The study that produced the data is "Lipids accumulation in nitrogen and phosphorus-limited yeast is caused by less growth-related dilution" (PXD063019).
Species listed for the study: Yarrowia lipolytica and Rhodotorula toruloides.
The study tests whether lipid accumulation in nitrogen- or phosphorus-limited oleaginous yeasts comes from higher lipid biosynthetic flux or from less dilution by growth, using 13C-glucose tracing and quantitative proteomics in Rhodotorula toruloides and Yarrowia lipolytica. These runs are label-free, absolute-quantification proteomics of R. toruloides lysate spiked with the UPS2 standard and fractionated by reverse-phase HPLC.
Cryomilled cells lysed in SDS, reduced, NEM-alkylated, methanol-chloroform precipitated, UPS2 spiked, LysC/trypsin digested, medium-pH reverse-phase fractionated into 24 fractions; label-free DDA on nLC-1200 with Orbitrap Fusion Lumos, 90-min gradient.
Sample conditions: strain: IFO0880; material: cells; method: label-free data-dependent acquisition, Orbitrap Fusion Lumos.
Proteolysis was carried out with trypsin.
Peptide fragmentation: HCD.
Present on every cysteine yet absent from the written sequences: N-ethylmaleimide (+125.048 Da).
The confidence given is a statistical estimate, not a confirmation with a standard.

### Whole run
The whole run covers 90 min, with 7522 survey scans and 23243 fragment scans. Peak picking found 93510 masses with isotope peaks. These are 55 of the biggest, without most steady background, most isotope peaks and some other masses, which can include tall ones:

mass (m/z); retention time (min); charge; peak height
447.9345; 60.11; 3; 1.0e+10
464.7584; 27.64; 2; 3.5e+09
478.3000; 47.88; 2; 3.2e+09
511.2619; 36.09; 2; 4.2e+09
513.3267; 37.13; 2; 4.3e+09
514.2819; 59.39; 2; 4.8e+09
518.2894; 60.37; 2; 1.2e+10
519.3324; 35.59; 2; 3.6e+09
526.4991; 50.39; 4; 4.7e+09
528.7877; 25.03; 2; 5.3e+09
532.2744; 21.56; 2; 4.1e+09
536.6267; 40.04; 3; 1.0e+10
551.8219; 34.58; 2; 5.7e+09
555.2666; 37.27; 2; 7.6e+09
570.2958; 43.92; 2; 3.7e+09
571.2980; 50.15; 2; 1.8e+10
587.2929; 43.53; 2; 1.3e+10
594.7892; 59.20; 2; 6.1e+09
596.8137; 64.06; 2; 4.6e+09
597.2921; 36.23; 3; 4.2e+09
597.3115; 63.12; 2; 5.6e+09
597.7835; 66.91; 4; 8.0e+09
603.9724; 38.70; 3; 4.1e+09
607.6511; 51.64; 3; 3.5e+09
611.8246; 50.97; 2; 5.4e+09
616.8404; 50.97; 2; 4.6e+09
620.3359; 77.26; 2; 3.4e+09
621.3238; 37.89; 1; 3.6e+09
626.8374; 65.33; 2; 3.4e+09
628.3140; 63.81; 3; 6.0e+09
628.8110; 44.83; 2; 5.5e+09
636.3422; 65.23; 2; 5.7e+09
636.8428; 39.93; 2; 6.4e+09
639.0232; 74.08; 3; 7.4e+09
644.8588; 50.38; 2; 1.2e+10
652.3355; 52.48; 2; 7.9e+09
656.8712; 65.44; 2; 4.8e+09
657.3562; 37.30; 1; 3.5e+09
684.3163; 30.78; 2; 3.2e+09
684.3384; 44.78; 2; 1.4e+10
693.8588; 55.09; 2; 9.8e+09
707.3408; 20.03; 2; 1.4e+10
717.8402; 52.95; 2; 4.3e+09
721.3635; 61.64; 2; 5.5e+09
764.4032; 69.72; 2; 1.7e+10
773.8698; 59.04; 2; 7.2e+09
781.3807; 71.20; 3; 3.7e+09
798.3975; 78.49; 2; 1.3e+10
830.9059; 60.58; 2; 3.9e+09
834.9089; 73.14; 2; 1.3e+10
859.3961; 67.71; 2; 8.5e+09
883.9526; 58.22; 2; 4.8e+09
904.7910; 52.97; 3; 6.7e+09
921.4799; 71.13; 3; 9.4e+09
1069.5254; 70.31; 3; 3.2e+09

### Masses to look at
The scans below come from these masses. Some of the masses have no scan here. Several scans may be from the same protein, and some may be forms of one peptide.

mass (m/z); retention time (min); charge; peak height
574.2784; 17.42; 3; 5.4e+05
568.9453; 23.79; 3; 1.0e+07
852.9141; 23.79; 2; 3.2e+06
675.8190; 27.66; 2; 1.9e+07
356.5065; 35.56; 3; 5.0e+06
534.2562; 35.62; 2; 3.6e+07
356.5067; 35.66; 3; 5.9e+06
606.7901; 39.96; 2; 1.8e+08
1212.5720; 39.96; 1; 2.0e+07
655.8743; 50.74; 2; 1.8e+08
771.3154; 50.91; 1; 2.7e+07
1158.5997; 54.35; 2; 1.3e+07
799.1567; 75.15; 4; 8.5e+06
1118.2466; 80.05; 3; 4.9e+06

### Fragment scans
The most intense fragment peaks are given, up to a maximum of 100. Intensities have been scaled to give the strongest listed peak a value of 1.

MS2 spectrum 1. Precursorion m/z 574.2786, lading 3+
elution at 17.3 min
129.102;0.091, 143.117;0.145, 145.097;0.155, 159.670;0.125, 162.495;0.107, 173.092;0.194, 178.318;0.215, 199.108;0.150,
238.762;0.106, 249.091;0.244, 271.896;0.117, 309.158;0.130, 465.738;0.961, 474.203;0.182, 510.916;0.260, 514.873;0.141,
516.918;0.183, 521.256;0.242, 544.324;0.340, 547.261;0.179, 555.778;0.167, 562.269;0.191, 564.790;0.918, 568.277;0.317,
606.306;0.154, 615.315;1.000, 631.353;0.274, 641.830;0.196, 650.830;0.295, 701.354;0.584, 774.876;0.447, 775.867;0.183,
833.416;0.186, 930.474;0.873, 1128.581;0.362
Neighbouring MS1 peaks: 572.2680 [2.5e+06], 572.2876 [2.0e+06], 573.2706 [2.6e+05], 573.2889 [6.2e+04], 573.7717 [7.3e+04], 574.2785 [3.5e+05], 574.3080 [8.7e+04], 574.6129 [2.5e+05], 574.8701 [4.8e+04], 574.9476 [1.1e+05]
Peptide call: ATM(ox)TATPTPSDSPSGRK
Est. probability: 99%
Protein: Cell wall surface anchor family protein (FGENESH: predicted gene_12.136, A0A0K3CNQ7)
Matched peaks:
  129.102 y1-H2O
  145.097 a2
  173.092 b2
  199.108 internal TP
  249.091 internal TM(ox)
  465.738 y9²⁺
  474.203 b5-H2O
  516.918 y15³⁺
  544.324 y5
  555.778 y11-H2O²⁺
  564.790 y11²⁺
  568.277 precursor-H2O³⁺
  606.306 y12-H2O²⁺
  615.315 y12²⁺
  631.353 y6
  641.830 y13-H2O²⁺
  650.830 y13²⁺
  701.354 y14²⁺
  774.876 y15²⁺
  833.416 y8
  930.474 y9
  1128.581 y11

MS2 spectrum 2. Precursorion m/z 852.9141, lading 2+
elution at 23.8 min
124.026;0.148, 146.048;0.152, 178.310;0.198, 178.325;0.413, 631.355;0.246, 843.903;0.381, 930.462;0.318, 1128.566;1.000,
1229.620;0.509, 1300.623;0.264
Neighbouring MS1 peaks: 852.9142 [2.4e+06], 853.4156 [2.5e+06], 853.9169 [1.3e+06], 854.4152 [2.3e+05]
Relative to scan 1, the neutral mass is about 16.00 Da lighter. The peaks in common include scan 1's y6, y9 and y11.
Peptide call: ATMTATPTPSDSPSGRK
Est. probability: 90%
Protein: Cell wall surface anchor family protein (FGENESH: predicted gene_12.136, A0A0K3CNQ7)
Matched peaks:
  631.355 y6
  843.903 precursor-H2O²⁺
  930.462 y9
  1128.566 y11
  1229.620 y12
  1300.623 y13

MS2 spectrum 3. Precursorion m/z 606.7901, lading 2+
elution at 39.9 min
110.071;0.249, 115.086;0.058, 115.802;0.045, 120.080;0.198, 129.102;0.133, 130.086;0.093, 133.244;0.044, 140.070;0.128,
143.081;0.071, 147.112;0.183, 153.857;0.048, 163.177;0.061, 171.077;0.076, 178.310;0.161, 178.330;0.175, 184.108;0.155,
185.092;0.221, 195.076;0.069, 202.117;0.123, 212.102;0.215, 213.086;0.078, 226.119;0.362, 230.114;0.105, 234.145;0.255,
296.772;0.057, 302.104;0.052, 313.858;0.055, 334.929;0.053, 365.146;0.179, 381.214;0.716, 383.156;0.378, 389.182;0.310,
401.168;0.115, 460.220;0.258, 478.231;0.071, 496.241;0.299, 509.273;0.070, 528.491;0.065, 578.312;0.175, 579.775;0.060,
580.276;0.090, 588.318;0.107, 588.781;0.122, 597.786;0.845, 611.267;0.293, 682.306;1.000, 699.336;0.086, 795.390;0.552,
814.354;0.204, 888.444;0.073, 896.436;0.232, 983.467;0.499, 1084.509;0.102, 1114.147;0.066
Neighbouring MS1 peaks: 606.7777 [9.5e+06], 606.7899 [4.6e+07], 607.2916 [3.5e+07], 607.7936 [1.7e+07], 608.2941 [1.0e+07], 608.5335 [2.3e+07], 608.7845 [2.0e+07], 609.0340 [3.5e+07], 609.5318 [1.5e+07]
Peptide call: QTSTLADDFSK
Est. probability: 99%
Protein: Condensin complex subunit 2 (FGENESH: predicted gene_15.215, A0A0K3CQ07)
Matched peaks:
  120.080 imm(F)
  129.102 y1-H2O
  130.086 y1-NH3
  147.112 y1
  202.117 a2
  212.102 b2-H2O
  213.086 b2-NH3
  230.114 b2
  234.145 y2
  381.214 y3
  401.168 b4-NH3
  478.231 y4-H2O
  496.241 y4
  597.786 precursor-H2O²⁺
  611.267 y5
  682.306 y6
  699.336 b7-H2O
  795.390 y7
  814.354 b8-H2O
  896.436 y8
  983.467 y9
  1084.509 y10

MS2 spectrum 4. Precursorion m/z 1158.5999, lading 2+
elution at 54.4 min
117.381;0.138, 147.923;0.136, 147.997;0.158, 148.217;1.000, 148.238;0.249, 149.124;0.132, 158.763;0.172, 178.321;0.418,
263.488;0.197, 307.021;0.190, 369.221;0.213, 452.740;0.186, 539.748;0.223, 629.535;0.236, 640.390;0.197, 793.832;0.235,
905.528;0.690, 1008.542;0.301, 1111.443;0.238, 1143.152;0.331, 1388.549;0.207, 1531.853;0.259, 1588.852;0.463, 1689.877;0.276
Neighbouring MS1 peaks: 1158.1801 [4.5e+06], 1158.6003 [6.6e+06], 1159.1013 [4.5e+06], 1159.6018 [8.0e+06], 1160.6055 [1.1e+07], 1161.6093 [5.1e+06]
Peptide call: AAASPASATGPSLSQNPPAALSPPR
Est. probability: 90%
Protein: Proteophosphoglycan ppg4 (FGENESH: predicted gene_3.141, A0A0K3C804)
Matched peaks:
  369.221 y3
  640.390 y6
  905.528 y9
  1008.542 y21²⁺
  1531.853 y15
  1588.852 y16
  1689.877 y17

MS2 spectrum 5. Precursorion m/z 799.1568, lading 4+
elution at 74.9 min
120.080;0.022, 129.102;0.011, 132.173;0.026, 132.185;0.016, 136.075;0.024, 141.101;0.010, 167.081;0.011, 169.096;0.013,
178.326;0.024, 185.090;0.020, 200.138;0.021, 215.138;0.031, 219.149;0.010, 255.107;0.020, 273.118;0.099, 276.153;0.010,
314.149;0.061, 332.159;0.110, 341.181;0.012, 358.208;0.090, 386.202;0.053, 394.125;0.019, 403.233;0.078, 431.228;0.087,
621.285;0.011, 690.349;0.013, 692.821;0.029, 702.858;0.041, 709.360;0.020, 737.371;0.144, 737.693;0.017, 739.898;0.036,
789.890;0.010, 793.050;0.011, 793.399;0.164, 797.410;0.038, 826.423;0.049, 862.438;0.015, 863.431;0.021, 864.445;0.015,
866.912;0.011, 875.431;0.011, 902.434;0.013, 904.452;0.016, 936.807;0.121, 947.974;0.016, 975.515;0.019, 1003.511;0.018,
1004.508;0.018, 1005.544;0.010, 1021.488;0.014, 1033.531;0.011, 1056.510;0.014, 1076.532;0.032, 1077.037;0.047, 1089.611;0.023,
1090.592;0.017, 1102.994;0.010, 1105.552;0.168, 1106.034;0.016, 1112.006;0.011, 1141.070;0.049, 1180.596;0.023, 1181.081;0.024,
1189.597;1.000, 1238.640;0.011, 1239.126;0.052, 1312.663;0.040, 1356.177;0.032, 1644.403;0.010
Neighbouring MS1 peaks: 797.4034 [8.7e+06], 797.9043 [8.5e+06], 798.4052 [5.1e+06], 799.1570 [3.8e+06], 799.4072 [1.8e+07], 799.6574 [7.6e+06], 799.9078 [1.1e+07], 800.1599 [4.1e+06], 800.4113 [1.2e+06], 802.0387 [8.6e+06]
Peptide call: ASNIPSFVPAPAFSVDDRGPYPPHLTSPTR
Est. probability: 90%
Protein: Proteophosphoglycan ppg4 (FGENESH: predicted gene_3.141, A0A0K3C804)
Matched peaks:
  120.080 imm(F)
  136.075 imm(Y)
  141.101 internal PA-CO
  167.081 internal PS-H2O
  169.096 internal PA
  185.090 internal PS
  215.138 internal LT
  255.107 b3-H2O
  273.118 b3
  314.149 internal PSF-H2O
  332.159 internal PSF
  358.208 a4
  386.202 b4
  431.228 internal PSFV
  737.371 y20³⁺
  739.898 y13²⁺
  793.399 y22³⁺
  797.410 y14²⁺
  826.423 y23³⁺
  904.452 y16²⁺
  936.807 y26³⁺
  947.974 y17²⁺
  1004.508 b20-H2O²⁺
  1005.544 y9
  1105.552 y20²⁺
  1141.070 y21²⁺
  1180.596 y22-H2O²⁺
  1181.081 y22-NH3²⁺
  1189.597 y22²⁺
  1239.126 y23²⁺
  1312.663 y24²⁺
  1356.177 y25²⁺

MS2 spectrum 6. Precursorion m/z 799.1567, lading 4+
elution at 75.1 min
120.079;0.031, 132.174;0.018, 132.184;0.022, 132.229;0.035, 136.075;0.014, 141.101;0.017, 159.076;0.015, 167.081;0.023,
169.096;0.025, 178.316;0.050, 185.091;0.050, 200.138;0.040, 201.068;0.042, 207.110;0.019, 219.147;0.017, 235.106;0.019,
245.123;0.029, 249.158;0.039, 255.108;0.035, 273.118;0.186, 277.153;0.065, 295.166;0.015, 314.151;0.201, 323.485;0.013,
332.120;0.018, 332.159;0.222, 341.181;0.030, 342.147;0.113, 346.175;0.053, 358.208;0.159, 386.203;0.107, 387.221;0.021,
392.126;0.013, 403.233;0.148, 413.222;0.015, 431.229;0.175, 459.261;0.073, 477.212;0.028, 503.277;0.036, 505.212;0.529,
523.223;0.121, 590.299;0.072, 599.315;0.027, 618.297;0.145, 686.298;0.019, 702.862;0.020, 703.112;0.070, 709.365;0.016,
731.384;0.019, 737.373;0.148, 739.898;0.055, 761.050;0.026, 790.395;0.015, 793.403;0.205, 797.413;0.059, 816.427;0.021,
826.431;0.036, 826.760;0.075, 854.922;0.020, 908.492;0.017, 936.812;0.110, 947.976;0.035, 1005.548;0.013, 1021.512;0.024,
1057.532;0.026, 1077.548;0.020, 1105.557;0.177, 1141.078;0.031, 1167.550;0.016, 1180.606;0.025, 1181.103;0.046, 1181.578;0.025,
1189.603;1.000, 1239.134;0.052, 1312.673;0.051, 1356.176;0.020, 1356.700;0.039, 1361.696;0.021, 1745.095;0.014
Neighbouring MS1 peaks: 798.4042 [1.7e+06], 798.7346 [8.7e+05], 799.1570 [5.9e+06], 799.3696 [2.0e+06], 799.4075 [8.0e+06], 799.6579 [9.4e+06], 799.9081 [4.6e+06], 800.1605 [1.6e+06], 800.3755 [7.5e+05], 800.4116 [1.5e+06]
The same precursor as scan 5 and at about the same time. Shared peaks include that scan's y21²⁺, y22²⁺, y22³⁺, y23²⁺, y23³⁺, y24²⁺, y25²⁺ and y26³⁺.
Peptide call: ASNIPSFVPAPAFSVDDRGPYPPHLTSPTR
Est. probability: 99%
Protein: Proteophosphoglycan ppg4 (FGENESH: predicted gene_3.141, A0A0K3C804)
Matched peaks:
  120.079 imm(F)
  136.075 imm(Y)
  141.101 internal PA-CO
  159.076 b2
  167.081 internal PS-H2O
  169.096 internal PA
  185.091 internal PS
  235.106 internal SF
  245.123 a3
  255.108 b3-H2O
  273.118 b3
  314.151 internal PSF-H2O
  332.159 internal PSF
  358.208 a4
  386.203 b4
  431.229 internal PSFV
  503.277 y9²⁺
  731.384 y13-NH3²⁺
  737.373 y20³⁺
  739.898 y13²⁺
  761.050 y21³⁺
  793.403 y22³⁺
  797.413 y14²⁺
  816.427 b8
  826.431 y23³⁺
  826.760 y23³⁺+i
  854.922 y15²⁺
  908.492 y8
  936.812 y26³⁺
  947.976 y17²⁺
  1005.548 y9
  1021.512 y18²⁺
  1105.557 y20²⁺
  1141.078 y21²⁺
  1180.606 y22-H2O²⁺
  1181.103 y22-NH3²⁺
  1189.603 y22²⁺
  1239.134 y23²⁺
  1312.673 y24²⁺
  1356.176 y25²⁺

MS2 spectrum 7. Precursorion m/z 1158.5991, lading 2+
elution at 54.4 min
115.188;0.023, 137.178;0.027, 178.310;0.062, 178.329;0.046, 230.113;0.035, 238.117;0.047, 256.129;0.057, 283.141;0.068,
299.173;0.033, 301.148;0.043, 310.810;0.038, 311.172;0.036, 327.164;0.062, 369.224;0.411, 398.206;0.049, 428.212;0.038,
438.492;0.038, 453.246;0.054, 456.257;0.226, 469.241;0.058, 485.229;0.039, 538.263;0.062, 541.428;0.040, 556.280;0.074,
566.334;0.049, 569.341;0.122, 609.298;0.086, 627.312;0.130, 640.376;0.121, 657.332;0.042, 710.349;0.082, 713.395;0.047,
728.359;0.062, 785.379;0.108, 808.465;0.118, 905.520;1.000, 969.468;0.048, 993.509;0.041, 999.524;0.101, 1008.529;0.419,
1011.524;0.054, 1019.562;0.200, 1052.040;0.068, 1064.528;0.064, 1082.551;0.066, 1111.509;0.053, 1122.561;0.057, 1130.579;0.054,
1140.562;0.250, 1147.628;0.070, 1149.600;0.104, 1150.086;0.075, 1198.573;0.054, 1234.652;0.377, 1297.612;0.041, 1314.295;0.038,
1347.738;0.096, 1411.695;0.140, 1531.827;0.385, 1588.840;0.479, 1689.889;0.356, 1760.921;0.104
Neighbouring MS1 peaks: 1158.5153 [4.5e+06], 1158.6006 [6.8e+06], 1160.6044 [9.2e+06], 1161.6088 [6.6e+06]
Same precursor as scan 4 and at about the same time. Shared peaks include scan 4's y3, y6, y9, y15, y16, y17 and y21²⁺.
Peptide call: AAASPASATGPSLSQNPPAALSPPR
Est. probability: 99%
Protein: Proteophosphoglycan ppg4 (FGENESH: predicted gene_3.141, A0A0K3C804)
Matched peaks:
  230.113 internal AAS
  238.117 internal ASP-H2O
  256.129 internal ASP
  283.141 b4-H2O
  301.148 b4
  327.164 internal AASP
  369.224 y3
  398.206 b5
  428.212 internal PASAT
  456.257 y4
  469.241 b6
  538.263 b7-H2O
  556.280 b7
  569.341 y5
  609.298 b8-H2O
  627.312 b8
  640.376 y6
  710.349 b9-H2O
  728.359 b9
  785.379 b10
  808.465 y8
  905.520 y9
  969.468 b12
  999.524 y21-H2O²⁺
  1008.529 y21²⁺
  1019.562 y10
  1052.040 y22²⁺
  1064.528 b13-H2O
  1082.551 b13
  1130.579 y11-NH3
  1147.628 y11
  1149.600 precursor-H2O²⁺
  1150.086 precursor-NH3²⁺
  1234.652 y12
  1347.738 y13
  1411.695 b16
  1531.827 y15
  1588.840 y16
  1689.889 y17
  1760.921 y18

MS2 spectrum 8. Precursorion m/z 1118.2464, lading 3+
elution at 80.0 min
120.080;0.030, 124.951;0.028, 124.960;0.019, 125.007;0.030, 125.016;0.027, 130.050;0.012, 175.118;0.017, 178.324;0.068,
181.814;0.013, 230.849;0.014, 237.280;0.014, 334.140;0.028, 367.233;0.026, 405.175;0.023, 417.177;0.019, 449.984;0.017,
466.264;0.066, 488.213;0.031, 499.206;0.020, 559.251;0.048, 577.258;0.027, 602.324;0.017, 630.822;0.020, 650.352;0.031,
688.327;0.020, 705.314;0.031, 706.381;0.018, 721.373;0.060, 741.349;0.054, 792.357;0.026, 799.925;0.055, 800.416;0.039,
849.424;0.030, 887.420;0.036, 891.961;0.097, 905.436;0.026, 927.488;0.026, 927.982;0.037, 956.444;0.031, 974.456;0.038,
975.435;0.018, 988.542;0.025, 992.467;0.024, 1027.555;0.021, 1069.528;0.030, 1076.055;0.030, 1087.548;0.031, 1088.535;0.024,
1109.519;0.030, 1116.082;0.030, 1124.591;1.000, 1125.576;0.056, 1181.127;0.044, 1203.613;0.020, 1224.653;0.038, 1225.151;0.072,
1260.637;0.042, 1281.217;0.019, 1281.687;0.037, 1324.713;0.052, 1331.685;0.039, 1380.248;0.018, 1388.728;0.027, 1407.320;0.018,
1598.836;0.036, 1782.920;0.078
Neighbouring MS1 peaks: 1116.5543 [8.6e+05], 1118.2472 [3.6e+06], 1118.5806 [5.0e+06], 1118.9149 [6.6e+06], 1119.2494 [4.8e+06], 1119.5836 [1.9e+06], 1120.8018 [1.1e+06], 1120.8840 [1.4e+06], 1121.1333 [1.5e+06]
Peptide call: ADFATAQSLSLPPSLAPSPGLAGPSGLGAPNPHTR
Est. probability: 99%
Protein: Proteophosphoglycan ppg4 (FGENESH: predicted gene_3.141, A0A0K3C804)
Matched peaks:
  120.080 imm(F)
  175.118 y1
  334.140 b3
  405.175 b4
  466.264 internal PPSLA
  488.213 b5-H2O
  559.251 b6-H2O
  577.258 b6
  602.324 y12²⁺
  630.822 y13²⁺
  705.314 b7
  721.373 y6
  792.357 b8
  799.925 y17²⁺
  849.424 y8
  887.420 b9-H2O
  891.961 y19²⁺
  905.436 b9
  927.488 y20²⁺
  927.982 y20²⁺+i
  974.456 b10-H2O
  975.435 b10-NH3
  992.467 b10
  1027.555 y22²⁺
  1076.055 y23²⁺
  1087.548 b11-H2O
  1088.535 b11-NH3
  1116.082 y24-NH3²⁺
  1124.591 y24²⁺
  1181.127 y25²⁺
  1203.613 y12
  1224.653 y26²⁺
  1225.151 y26²⁺+i
  1260.637 y13
  1281.217 y27²⁺
  1324.713 y28²⁺
  1331.685 y14
  1380.248 y29-NH3²⁺
  1388.728 y29²⁺
  1598.836 y17
  1782.920 y19

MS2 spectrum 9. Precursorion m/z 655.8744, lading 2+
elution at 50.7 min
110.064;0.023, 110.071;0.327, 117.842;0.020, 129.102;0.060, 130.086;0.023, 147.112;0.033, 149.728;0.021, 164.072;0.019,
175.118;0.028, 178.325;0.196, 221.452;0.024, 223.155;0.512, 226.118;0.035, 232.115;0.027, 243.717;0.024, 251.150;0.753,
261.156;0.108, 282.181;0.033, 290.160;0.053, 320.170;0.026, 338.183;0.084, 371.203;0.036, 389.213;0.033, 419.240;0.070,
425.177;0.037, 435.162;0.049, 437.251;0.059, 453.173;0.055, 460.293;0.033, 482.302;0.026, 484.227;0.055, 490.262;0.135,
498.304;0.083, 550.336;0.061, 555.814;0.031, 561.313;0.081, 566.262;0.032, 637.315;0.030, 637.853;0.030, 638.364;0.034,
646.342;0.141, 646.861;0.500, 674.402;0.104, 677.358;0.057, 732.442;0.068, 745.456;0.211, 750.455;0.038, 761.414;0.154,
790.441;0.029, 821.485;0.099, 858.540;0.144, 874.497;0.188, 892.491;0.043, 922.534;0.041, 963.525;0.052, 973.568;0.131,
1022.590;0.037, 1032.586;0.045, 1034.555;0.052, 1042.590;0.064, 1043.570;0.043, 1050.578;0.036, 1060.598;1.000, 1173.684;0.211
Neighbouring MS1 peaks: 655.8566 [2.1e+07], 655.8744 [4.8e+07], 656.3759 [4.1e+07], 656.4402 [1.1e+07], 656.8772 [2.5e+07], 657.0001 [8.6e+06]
Peptide call: HLSVLSLATQNK
Est. probability: 99%
Protein: PCI domain-containing protein (FGENESH: predicted gene_6.287, A0A0K3CCL8)
Matched peaks:
  110.071 imm(H)
  129.102 y1-H2O
  130.086 y1-NH3
  147.112 y1
  223.155 a2
  251.150 b2
  261.156 y2
  320.170 b3-H2O
  338.183 b3
  371.203 y3-H2O
  389.213 y3
  419.240 b4-H2O
  437.251 b4
  490.262 y4
  550.336 b5
  732.442 b7-H2O
  750.455 b7
  761.414 y7
  821.485 b8
  874.497 y8
  922.534 b9
  973.568 y9
  1032.586 b10-H2O
  1042.590 y10-H2O
  1043.570 y10-NH3
  1060.598 y10
  1173.684 y11

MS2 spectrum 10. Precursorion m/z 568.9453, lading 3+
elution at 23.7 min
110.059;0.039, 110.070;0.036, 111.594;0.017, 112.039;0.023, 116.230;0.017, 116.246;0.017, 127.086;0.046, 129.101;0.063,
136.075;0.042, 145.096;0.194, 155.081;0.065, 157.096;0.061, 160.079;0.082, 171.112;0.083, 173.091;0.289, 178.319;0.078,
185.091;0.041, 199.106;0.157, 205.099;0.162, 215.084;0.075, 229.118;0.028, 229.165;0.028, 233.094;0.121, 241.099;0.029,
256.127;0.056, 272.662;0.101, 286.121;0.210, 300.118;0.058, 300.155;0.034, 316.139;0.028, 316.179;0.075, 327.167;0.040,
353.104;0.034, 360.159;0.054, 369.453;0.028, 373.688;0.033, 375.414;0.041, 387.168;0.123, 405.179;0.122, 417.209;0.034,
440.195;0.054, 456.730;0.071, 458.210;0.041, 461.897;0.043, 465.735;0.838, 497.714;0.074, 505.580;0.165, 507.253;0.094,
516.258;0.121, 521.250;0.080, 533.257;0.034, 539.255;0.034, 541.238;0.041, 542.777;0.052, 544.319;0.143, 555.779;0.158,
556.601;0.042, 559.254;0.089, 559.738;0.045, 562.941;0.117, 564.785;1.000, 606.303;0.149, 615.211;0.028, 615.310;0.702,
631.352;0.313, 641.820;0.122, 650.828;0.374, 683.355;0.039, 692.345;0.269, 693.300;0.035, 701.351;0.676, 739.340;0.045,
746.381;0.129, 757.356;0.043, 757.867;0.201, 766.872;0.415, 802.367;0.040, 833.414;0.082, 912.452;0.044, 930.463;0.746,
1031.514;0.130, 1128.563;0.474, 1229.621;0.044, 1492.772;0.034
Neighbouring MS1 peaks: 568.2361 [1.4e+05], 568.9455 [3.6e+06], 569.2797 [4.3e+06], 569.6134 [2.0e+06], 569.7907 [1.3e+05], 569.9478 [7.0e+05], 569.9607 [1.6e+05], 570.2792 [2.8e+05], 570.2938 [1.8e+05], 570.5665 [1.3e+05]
The same neutral mass as scan 2, in a different charge state and at about the same time. Shared peaks include that scan's y6, y9, y11 and y12.
Peptide call: ATMTATPTPSDSPSGRK
Est. probability: 99%
Protein: Cell wall surface anchor family protein (FGENESH: predicted gene_12.136, A0A0K3CNQ7)
Matched peaks:
  129.101 y1-H2O
  145.096 a2
  155.081 b2-H2O
  157.096 internal PS-CO
  171.112 internal TP-CO
  173.091 b2
  185.091 internal PS
  199.106 internal TP
  205.099 internal TM-CO
  215.084 internal TM-H2O
  233.094 internal TM
  272.662 y5²⁺
  286.121 b3-H2O
  300.118 internal PSD
  300.155 internal TPT
  316.179 y6²⁺
  387.168 b4-H2O
  405.179 b4
  417.209 y8²⁺
  456.730 y9-H2O²⁺
  458.210 b5-H2O
  465.735 y9²⁺
  507.253 y10-H2O²⁺
  516.258 y10²⁺
  544.319 y5
  555.779 y11-H2O²⁺
  559.254 b6-H2O
  562.941 precursor-H2O³⁺
  564.785 y11²⁺
  606.303 y12-H2O²⁺
  615.310 y12²⁺
  631.352 y6
  641.820 y13-H2O²⁺
  650.828 y13²⁺
  692.345 y14-H2O²⁺
  701.351 y14²⁺
  746.381 y7
  757.356 b8-H2O
  757.867 y15-H2O²⁺
  766.872 y15²⁺
  833.414 y8
  912.452 y9-H2O
  930.463 y9
  1031.514 y10
  1128.563 y11
  1229.621 y12

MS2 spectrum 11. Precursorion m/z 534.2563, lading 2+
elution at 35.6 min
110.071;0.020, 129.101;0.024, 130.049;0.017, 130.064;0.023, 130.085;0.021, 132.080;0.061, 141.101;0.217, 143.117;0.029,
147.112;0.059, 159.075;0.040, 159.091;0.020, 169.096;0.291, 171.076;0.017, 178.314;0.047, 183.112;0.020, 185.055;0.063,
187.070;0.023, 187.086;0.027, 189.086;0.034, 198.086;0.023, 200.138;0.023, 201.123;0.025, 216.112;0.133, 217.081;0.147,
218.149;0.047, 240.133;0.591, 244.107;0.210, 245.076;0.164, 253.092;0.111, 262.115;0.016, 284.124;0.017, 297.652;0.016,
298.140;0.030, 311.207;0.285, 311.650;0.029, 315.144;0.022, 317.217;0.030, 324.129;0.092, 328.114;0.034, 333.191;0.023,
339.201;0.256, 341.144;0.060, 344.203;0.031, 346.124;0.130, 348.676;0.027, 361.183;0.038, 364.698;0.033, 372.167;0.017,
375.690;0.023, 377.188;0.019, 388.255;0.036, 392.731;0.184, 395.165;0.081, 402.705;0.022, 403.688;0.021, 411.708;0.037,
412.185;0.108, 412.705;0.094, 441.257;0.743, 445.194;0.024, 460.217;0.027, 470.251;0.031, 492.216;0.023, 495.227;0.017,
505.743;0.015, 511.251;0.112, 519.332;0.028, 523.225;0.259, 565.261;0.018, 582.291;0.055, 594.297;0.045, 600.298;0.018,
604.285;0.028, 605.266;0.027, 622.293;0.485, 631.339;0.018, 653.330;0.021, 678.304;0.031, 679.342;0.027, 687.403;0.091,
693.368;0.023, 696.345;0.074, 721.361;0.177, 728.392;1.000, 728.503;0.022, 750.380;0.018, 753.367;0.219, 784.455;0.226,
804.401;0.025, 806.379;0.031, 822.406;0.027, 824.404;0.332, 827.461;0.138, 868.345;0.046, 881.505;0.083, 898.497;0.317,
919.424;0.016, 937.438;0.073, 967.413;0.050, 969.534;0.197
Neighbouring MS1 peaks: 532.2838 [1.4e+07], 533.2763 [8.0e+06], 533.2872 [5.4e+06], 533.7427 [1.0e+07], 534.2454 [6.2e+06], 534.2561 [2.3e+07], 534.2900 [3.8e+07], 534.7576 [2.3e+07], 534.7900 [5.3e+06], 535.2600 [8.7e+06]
Peptide call: GWAGPEHWK
Est. probability: 90%
Protein: Condensin complex subunit 2 (FGENESH: predicted gene_15.215, A0A0K3CQ07)
Matched peaks:
  110.071 imm(H)
  129.101 y1-H2O
  130.085 y1-NH3
  147.112 y1
  159.091 imm(W)
  216.112 a2
  244.107 b2
  315.144 b3
  333.191 y2
  348.676 y5²⁺
  372.167 b4
  377.188 y6²⁺
  412.705 y7²⁺
  470.251 y3
  505.743 y8²⁺
  696.345 y5
  753.367 y6
  824.404 y7

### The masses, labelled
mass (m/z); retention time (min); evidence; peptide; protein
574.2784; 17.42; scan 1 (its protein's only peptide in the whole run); ATM(ox)TATPTPSDSPSGRK; Cell wall surface anchor family protein (A0A0K3CNQ7) (rests on one peptide)
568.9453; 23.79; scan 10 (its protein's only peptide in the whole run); ATMTATPTPSDSPSGRK; Cell wall surface anchor family protein (A0A0K3CNQ7) (rests on one peptide)
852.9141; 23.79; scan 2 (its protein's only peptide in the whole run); ATMTATPTPSDSPSGRK; Cell wall surface anchor family protein (A0A0K3CNQ7) (rests on one peptide)
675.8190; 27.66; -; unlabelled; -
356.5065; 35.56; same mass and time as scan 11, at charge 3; GWAGPEHWK; Condensin complex subunit 2 (A0A0K3CQ07)
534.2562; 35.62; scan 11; GWAGPEHWK; Condensin complex subunit 2 (A0A0K3CQ07)
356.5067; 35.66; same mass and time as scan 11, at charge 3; GWAGPEHWK; Condensin complex subunit 2 (A0A0K3CQ07)
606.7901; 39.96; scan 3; QTSTLADDFSK; Condensin complex subunit 2 (A0A0K3CQ07)
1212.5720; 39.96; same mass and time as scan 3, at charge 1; QTSTLADDFSK; Condensin complex subunit 2 (A0A0K3CQ07)
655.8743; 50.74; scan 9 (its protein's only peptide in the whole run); HLSVLSLATQNK; PCI domain-containing protein (A0A0K3CCL8) (rests on one peptide)
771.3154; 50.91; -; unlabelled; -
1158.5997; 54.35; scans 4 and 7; AAASPASATGPSLSQNPPAALSPPR; Proteophosphoglycan ppg4 (A0A0K3C804)
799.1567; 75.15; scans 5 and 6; ASNIPSFVPAPAFSVDDRGPYPPHLTSPTR; Proteophosphoglycan ppg4 (A0A0K3C804)
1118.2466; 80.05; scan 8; ADFATAQSLSLPPSLAPSPGLAGPSGLGAPNPHTR; Proteophosphoglycan ppg4 (A0A0K3C804)

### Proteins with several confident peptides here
- Scans 3 and 11: 2 peptides of Condensin complex subunit 2 (FGENESH: predicted gene_15.215, A0A0K3CQ07). These scans cover residues 189-199 and 456-464 of its 844 residues.
- Scans 4, 5, 6, 7 and 8: 3 peptides of Proteophosphoglycan ppg4 (FGENESH: predicted gene_3.141, A0A0K3C804). These scans cover residues 22-56, 299-328 and 393-417 of its 1248 residues.